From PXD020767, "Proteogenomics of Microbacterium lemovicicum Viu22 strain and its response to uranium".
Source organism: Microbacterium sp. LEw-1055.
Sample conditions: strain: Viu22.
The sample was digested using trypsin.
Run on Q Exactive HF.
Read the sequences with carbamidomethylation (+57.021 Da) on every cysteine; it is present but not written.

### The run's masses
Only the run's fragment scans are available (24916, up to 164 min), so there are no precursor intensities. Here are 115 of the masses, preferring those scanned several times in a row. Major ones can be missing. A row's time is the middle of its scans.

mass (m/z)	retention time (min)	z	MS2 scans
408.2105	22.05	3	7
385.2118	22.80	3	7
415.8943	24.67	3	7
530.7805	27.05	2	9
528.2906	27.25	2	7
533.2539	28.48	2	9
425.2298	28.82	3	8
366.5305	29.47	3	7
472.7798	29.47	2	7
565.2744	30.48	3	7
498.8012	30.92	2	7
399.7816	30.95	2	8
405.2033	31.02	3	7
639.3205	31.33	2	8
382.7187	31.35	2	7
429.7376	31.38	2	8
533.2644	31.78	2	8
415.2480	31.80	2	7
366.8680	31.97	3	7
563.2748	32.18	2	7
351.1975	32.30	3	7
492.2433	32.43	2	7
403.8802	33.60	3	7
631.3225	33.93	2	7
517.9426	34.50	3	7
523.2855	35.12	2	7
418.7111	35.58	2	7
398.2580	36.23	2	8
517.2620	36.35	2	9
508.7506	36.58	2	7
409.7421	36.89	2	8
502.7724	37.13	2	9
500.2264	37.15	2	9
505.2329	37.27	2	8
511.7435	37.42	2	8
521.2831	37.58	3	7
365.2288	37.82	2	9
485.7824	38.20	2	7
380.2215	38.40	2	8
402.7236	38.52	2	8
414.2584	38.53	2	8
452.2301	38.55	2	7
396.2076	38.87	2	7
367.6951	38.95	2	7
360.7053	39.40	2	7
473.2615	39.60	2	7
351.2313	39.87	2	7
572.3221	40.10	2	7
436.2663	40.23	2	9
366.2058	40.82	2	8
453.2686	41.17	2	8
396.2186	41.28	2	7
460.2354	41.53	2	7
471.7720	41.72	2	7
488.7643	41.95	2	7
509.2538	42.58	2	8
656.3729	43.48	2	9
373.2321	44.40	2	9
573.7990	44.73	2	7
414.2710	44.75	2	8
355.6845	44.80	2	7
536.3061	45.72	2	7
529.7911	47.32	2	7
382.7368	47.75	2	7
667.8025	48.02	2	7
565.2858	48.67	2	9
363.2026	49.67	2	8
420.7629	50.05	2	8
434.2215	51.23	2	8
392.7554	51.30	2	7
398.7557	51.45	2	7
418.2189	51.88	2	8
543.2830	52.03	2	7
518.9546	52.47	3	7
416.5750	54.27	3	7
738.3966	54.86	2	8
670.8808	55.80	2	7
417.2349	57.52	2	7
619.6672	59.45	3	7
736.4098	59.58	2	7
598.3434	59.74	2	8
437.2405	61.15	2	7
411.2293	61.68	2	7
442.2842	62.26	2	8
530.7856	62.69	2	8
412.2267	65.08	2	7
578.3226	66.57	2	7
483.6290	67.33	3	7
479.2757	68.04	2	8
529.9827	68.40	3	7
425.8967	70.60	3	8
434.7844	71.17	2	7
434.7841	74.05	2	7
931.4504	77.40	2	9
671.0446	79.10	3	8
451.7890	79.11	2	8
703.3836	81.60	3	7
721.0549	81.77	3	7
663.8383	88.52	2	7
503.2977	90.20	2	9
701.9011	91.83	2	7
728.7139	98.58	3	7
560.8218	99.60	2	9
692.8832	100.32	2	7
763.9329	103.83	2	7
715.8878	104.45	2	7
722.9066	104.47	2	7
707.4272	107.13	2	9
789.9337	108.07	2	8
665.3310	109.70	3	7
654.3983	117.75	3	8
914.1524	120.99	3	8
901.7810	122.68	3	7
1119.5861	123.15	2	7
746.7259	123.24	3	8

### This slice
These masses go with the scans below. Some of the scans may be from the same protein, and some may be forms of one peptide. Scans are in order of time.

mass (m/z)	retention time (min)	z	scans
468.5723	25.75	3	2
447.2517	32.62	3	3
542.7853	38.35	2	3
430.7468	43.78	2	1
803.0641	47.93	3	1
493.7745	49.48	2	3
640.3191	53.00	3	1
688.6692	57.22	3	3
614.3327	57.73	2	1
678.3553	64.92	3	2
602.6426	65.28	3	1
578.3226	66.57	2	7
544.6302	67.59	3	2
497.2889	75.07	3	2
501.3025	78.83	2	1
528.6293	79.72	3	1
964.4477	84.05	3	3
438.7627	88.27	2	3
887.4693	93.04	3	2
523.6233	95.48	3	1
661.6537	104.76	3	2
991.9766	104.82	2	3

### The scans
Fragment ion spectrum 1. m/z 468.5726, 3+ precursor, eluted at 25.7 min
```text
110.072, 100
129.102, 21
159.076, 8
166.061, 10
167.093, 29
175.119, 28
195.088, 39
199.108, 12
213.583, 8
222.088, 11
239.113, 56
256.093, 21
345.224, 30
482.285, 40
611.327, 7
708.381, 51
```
Suggested sequence: THLDTGAPEHGLR
Confidence in the match: very strong
Explained peaks: 110.072 (imm. H), 159.076 (int. TG), 167.093 (int. HG-CO), 175.119 (y(1)), 195.088 (int. HG), 239.113 (b(2)), 345.224 (y(3)), 482.285 (y(4)), 611.327 (y(5)), 708.381 (y(6))

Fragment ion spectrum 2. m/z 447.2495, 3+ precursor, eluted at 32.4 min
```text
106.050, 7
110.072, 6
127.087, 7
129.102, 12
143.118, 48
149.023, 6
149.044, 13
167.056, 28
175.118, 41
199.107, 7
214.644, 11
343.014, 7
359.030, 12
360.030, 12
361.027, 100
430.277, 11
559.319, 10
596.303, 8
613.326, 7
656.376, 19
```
Suggested sequence: KLEQNAPEALAR
Confidence in the match: strong
Explained peaks: 175.118 (y(1)), 430.277 (y(4)), 559.319 (y(5)), 596.303 (b(5)-NH3), 613.326 (b(5)), 656.376 (y(6))

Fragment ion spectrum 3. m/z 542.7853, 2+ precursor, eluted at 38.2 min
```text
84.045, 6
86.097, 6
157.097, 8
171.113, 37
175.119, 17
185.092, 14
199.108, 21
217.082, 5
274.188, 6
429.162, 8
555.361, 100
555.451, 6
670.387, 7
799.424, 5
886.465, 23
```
Suggested sequence: TPSEDPALVR
Confidence in the match: very strong
Explained peaks: 84.045 (imm. E-H2O), 86.097 (imm. L/I), 157.097 (int. PS-CO), 171.113 (a(2)), 175.119 (y(1)), 185.092 (int. PS), 199.108 (b(2)), 217.082 (int. SE), 274.188 (y(2)), 429.162 (int. PSED), 555.361 (y(5)), 670.387 (y(6)), 799.424 (y(7)), 886.465 (y(8))

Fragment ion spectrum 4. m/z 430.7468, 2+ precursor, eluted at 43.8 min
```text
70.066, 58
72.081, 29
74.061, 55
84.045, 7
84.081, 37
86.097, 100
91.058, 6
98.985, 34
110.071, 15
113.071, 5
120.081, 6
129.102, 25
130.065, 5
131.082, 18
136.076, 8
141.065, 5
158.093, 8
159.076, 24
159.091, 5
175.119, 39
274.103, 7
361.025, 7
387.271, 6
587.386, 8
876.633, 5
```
Suggested sequence: TGDSLLVR
Confidence in the match: strong
Explained peaks: 72.081 (imm. V), 74.061 (a(1)), 86.097 (imm. L/I), 131.082 (a(2)), 141.065 (b(2)-H2O), 158.093 (y(1)-NH3), 159.076 (b(2)), 175.119 (y(1)), 274.103 (b(3)), 387.271 (y(3)), 587.386 (y(5))

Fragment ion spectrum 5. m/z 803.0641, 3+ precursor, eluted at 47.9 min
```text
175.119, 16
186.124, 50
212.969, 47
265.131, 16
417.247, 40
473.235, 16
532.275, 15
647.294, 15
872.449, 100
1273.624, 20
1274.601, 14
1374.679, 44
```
Suggested sequence: GTGKEQSMTITGGSSLPKDDIER
Confidence in the match: strong
Explained peaks: 175.119 (y(1)), 186.124 (int. GK), 417.247 (y(3)), 473.235 (b(5)), 532.275 (y(4)), 647.294 (y(5)), 872.449 (y(7)), 1273.624 (y(12)), 1374.679 (y(13))

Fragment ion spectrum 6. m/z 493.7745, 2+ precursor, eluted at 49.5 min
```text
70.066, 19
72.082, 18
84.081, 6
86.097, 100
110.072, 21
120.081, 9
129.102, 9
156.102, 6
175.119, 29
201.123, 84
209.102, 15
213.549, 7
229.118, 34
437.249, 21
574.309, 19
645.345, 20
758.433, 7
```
Suggested sequence: DIIAHYVR
Confidence in the match: very strong
Explained peaks: 72.082 (imm. V), 86.097 (imm. L/I), 110.072 (imm. H), 175.119 (y(1)), 201.123 (a(2)), 209.102 (int. AH), 229.118 (b(2)), 437.249 (y(3)), 574.309 (y(4)), 645.345 (y(5)), 758.433 (y(6))

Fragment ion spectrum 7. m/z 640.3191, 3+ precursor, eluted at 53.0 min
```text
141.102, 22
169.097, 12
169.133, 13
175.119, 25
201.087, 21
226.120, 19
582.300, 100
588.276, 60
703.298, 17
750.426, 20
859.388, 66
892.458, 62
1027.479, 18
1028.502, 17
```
Suggested sequence: VRPDGGPVNPAGVDYYSR
Confidence in the match: strong
Explained peaks: 141.102 (int. PA-CO), 169.097 (int. PA), 175.119 (y(1)), 226.120 (b(4)-NH3²⁺), 582.300 (b(6)), 588.276 (y(4)), 703.298 (y(5)), 859.388 (y(7)), 892.458 (b(9)), 1027.479 (y(9))

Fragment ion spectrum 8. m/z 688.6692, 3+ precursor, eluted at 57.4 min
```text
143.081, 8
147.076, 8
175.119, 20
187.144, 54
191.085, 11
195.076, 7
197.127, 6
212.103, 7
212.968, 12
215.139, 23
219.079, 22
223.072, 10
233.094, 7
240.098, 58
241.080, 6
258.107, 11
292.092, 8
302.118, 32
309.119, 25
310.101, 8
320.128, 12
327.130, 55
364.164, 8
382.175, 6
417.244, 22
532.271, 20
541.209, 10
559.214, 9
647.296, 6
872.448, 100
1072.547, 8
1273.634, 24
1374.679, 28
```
Compared with scan 5, this peptide measures about 343.18 Da lighter. Recurring here: that scan's y(1), y(3), y(4), y(5), y(7), y(12) and y(13).
Suggested sequence: EQSMTITGGSSLPKDDIER
Confidence in the match: very strong
Explained peaks: 175.119 (y(1)), 187.144 (int. TI-CO), 191.085 (int. SM-CO), 197.127 (int. TI-H2O), 215.139 (int. TI), 219.079 (int. SM), 233.094 (int. MT), 240.098 (b(2)-H2O), 241.080 (b(2)-NH3), 258.107 (b(2)), 302.118 (int. SMT-H2O), 320.128 (int. SMT), 327.130 (b(3)-H2O), 417.244 (y(3)), 532.271 (y(4)), 559.214 (b(5)-H2O), 647.296 (y(5)), 872.448 (y(7)), 1273.634 (y(12)), 1374.679 (y(13))

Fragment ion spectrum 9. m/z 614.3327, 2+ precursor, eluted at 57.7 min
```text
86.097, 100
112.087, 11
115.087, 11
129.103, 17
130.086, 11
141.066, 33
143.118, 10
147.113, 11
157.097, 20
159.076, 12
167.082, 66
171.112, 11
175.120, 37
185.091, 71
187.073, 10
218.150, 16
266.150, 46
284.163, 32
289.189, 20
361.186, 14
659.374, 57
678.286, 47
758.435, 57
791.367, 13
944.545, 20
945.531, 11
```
Suggested sequence: ADPSVVEAAVAAK
Confidence in the match: very strong
Explained peaks: 129.103 (y(1)-H2O), 130.086 (y(1)-NH3), 147.113 (y(1)), 159.076 (a(2)), 187.073 (b(2)), 218.150 (y(2)), 266.150 (int. PSV-H2O), 284.163 (int. PSV), 289.189 (y(3)), 659.374 (y(7)), 758.435 (y(8)), 944.545 (y(10))

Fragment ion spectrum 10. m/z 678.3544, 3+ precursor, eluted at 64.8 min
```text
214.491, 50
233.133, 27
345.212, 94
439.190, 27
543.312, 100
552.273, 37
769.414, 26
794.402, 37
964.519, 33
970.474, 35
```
Suggested sequence: ATHELLEIGVSNPEPTPTK
Confidence in the match: strong
Explained peaks: 345.212 (y(3)), 439.190 (b(4)), 543.312 (y(5)), 552.273 (b(5)), 769.414 (y(7)), 794.402 (b(7)), 964.519 (b(9)), 970.474 (y(9))

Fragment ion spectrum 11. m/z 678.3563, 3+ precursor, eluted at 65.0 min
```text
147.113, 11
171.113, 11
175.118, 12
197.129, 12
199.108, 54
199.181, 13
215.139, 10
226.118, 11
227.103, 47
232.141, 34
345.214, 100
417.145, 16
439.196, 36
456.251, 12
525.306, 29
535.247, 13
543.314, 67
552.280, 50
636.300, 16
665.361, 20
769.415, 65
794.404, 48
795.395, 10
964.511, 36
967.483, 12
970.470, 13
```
Same precursor as scan 10 and at about the same time. The peaks in common include scan 10's b(4), b(5), b(7), b(9), y(3), y(5) and y(7).
Suggested sequence: ATHELLEIGVSNPEPTPTK
Confidence in the match: very strong
Explained peaks: 147.113 (y(1)), 171.113 (int. IG), 199.108 (int. PT), 227.103 (int. PE), 345.214 (y(3)), 439.196 (b(4)), 525.306 (y(5)-H2O), 543.314 (y(5)), 552.280 (b(5)), 665.361 (b(6)), 769.415 (y(7)), 794.404 (b(7)), 964.511 (b(9))

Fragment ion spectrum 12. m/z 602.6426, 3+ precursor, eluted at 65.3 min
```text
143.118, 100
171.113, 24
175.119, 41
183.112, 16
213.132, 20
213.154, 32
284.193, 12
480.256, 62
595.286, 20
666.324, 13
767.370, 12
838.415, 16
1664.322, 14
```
Suggested sequence: GILVDRGDAAATADSFAR
Confidence in the match: strong
Explained peaks: 143.118 (a(2)), 171.113 (b(2)), 175.119 (y(1)), 284.193 (b(3)), 480.256 (y(4)), 595.286 (y(5)), 666.324 (y(6)), 767.370 (y(7)), 838.415 (y(8))

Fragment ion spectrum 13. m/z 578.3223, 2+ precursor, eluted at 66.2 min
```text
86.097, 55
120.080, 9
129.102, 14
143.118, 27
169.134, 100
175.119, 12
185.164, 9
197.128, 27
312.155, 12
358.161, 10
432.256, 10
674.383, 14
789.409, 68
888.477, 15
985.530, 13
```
Suggested sequence: VAPVDELVSAR
Confidence in the match: very strong
Explained peaks: 86.097 (imm. L/I), 143.118 (a(2)), 169.134 (int. PV-CO), 175.119 (y(1)), 197.128 (int. PV), 312.155 (int. PVD), 358.161 (int. DEL), 432.256 (y(4)), 674.383 (y(6)), 789.409 (y(7)), 888.477 (y(8)), 985.530 (y(9))

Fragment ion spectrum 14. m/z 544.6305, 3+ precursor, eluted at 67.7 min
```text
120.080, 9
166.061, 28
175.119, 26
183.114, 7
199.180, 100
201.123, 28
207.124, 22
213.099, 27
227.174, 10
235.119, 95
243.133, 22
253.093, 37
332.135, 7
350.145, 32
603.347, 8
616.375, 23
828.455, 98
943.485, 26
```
Suggested sequence: LIEVPHDPDTNIIR
Confidence in the match: strong
Explained peaks: 175.119 (y(1)), 199.180 (a(2)), 207.124 (int. PH-CO), 227.174 (b(2)), 235.119 (int. PH), 243.133 (int. IE), 253.093 (int. HD), 350.145 (int. PHD), 616.375 (y(5)), 828.455 (y(7)), 943.485 (y(8))

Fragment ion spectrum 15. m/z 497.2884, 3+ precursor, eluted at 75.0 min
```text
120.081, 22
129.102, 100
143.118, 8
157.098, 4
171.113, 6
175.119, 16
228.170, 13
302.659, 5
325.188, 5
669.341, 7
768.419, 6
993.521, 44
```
Suggested sequence: VGIVKPQVAFFER
Confidence in the match: strong
Explained peaks: 120.081 (imm. F), 129.102 (a(2)), 143.118 (int. GI-CO), 157.098 (b(2)), 171.113 (int. GI), 175.119 (y(1)), 228.170 (int. VK), 325.188 (int. PQV), 669.341 (y(5)), 768.419 (y(6)), 993.521 (y(8))

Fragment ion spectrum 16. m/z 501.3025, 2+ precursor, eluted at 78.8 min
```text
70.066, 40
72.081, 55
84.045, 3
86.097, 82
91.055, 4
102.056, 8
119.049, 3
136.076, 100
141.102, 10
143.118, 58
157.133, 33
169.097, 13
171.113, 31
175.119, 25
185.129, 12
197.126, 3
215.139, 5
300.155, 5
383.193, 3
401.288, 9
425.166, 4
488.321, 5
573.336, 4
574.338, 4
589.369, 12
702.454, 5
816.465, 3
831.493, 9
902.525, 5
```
Suggested sequence: VAELTSLLR
Confidence in the match: very strong
Explained peaks: 72.081 (imm. V), 84.045 (imm. E-H2O), 86.097 (imm. L/I), 102.056 (imm. E), 143.118 (a(2)), 171.113 (b(2)), 175.119 (y(1)), 215.139 (int. LT), 300.155 (b(3)), 401.288 (y(3)), 488.321 (y(4)), 589.369 (y(5)), 702.454 (y(6)), 831.493 (y(7)), 902.525 (y(8))

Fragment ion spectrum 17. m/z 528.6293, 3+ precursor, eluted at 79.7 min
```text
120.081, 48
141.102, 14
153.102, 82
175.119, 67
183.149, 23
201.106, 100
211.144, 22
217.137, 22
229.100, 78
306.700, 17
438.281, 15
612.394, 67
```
Suggested sequence: IPMIGFTPDPAIRR
Confidence in the match: weak
Explained peaks: 120.081 (imm. F), 175.119 (y(1)), 183.149 (a(2)), 201.106 (int. PM-CO), 211.144 (b(2)), 229.100 (int. PM), 306.700 (y(5)²⁺), 438.281 (int. PAIR), 612.394 (y(5))

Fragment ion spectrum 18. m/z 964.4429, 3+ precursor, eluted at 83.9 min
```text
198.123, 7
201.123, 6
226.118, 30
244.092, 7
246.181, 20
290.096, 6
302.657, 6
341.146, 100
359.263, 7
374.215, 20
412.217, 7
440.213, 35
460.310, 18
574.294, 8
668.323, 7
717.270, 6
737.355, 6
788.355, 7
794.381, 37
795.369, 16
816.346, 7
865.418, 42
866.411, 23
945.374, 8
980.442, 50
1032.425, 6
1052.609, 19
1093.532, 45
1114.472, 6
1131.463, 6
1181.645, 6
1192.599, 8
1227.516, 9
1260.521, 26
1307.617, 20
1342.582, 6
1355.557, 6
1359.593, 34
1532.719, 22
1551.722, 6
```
Suggested sequence: YNGMNHVESVEVPQDVLDAGYAEQAR
Confidence in the match: very strong
Explained peaks: 198.123 (int. PQ-CO), 226.118 (int. PQ), 244.092 (int. QD), 341.146 (int. PQD), 374.215 (y(3)), 440.213 (int. VPQD), 574.294 (y(5)), 668.323 (int. PQDVLD), 717.270 (b(6)), 737.355 (y(6)), 788.355 (a(7)), 794.381 (y(7)), 816.346 (b(7)), 865.418 (y(8)), 945.374 (b(8)), 980.442 (y(9)), 1032.425 (b(9)), 1093.532 (y(10)), 1114.472 (b(10)-NH3), 1192.599 (y(11)), 1260.521 (b(11)), 1307.617 (y(12)), 1342.582 (b(12)-NH3), 1359.593 (b(12)), 1532.719 (y(14))
Likely interfering peptide: LSSDSAWEHDVQITLVK (2+, m/z 964.49): 201.123 (b(2)), 246.181 (y(2)), 359.263 (y(3)), 460.310 (y(4)), 1052.609 (y(9)), 1181.645 (y(10))

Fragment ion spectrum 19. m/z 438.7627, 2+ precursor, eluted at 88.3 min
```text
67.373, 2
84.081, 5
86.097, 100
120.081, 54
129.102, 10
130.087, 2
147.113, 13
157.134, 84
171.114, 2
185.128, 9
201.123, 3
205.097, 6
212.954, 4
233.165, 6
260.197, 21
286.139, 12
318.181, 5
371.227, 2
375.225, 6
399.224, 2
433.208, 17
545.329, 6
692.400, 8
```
Suggested sequence: AIFGLDIK
Confidence in the match: very strong
Explained peaks: 84.081 (imm. K-NH3), 86.097 (imm. L/I), 120.081 (imm. F), 129.102 (y(1)-H2O), 130.087 (y(1)-NH3), 147.113 (y(1)), 157.134 (a(2)), 171.114 (int. GL), 185.128 (b(2)), 205.097 (int. FG), 260.197 (y(2)), 286.139 (int. GLD), 318.181 (int. IFG), 375.225 (y(3)), 399.224 (int. GLDI), 433.208 (int. FGLD), 545.329 (y(5)), 692.400 (y(6))

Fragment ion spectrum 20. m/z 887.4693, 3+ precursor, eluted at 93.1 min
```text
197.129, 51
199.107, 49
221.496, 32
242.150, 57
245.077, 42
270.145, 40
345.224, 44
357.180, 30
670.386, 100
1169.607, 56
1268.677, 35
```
Suggested sequence: VPTASIETVVSGHNVQEELPVELGR
Confidence in the match: weak
Explained peaks: 197.129 (b(2)), 199.107 (int. PT), 270.145 (int. PTA), 345.224 (y(3)), 670.386 (y(6)), 1169.607 (y(10)), 1268.677 (y(11))

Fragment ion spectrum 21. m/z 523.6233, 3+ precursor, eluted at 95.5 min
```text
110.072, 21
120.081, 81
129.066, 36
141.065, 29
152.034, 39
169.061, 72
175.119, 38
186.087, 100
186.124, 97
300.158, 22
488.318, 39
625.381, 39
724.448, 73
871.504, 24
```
Suggested sequence: GQNVADLFVHTLVR
Confidence in the match: strong
Explained peaks: 110.072 (imm. H), 120.081 (imm. F), 169.061 (b(2)-NH3), 175.119 (y(1)), 186.087 (b(2)), 300.158 (int. ADL), 488.318 (y(4)), 625.381 (y(5)), 724.448 (y(6)), 871.504 (y(7))

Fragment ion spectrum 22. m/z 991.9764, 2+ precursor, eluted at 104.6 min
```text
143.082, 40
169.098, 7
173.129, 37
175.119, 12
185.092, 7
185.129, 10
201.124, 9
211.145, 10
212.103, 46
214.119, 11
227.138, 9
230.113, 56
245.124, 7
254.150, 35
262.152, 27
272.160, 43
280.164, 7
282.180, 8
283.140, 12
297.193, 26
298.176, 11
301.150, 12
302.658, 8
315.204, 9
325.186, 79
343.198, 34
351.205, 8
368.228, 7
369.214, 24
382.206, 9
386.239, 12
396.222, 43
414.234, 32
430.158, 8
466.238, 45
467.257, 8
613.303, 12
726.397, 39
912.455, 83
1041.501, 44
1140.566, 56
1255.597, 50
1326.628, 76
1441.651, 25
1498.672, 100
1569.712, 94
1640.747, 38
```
Suggested sequence: AASLAAGDADVEGELFGFSR
Confidence in the match: very strong
Explained peaks: 143.082 (b(2)), 173.129 (int. SL-CO), 175.119 (y(1)), 185.129 (int. LA), 201.124 (int. SL), 212.103 (b(3)-H2O), 230.113 (b(3)), 245.124 (y(2)-NH3), 254.150 (int. ASL-H2O), 262.152 (y(2)), 272.160 (int. ASL), 315.204 (a(4)), 325.186 (b(4)-H2O), 343.198 (b(4)), 386.239 (a(5)), 396.222 (b(5)-H2O), 414.234 (b(5)), 466.238 (y(4)), 467.257 (b(6)-H2O), 613.303 (y(5)), 726.397 (y(6)), 912.455 (y(8)), 1041.501 (y(9)), 1140.566 (y(10)), 1255.597 (y(11)), 1326.628 (y(12)), 1441.651 (y(13)), 1498.672 (y(14)), 1569.712 (y(15)), 1640.747 (y(16))

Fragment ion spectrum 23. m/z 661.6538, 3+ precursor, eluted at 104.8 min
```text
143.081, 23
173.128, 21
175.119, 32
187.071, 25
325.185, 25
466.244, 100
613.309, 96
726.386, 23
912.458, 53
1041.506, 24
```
Same neutral mass as scan 22, at another charge and at about the same time. Shared peaks include that scan's b(2), y(1), y(4), y(5), y(6), y(8) and y(9).
Suggested sequence: AASLAAGDADVEGELFGFSR
Confidence in the match: strong
Explained peaks: 143.081 (b(2)), 175.119 (y(1)), 187.071 (int. DA), 325.185 (b(4)-H2O), 466.244 (y(4)), 613.309 (y(5)), 726.386 (y(6)), 912.458 (y(8)), 1041.506 (y(9))

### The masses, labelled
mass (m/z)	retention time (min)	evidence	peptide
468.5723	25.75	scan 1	THLDTGAPEHGLR
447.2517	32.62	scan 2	KLEQNAPEALAR
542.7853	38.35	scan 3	TPSEDPALVR
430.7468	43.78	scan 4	TGDSLLVR
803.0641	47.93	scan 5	GTGKEQSMTITGGSSLPKDDIER
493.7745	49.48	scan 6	DIIAHYVR
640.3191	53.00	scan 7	VRPDGGPVNPAGVDYYSR
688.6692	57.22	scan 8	EQSMTITGGSSLPKDDIER
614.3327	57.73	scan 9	ADPSVVEAAVAAK
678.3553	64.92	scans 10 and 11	ATHELLEIGVSNPEPTPTK
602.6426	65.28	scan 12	GILVDRGDAAATADSFAR
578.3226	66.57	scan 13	VAPVDELVSAR
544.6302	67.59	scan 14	LIEVPHDPDTNIIR
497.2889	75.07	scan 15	VGIVKPQVAFFER
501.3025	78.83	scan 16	VAELTSLLR
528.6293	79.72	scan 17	IPMIGFTPDPAIRR (uncertain)
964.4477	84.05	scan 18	YNGMNHVESVEVPQDVLDAGYAEQAR
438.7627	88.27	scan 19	AIFGLDIK
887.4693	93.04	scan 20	VPTASIETVVSGHNVQEELPVELGR (uncertain)
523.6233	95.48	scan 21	GQNVADLFVHTLVR
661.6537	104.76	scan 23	AASLAAGDADVEGELFGFSR
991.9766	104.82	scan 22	AASLAAGDADVEGELFGFSR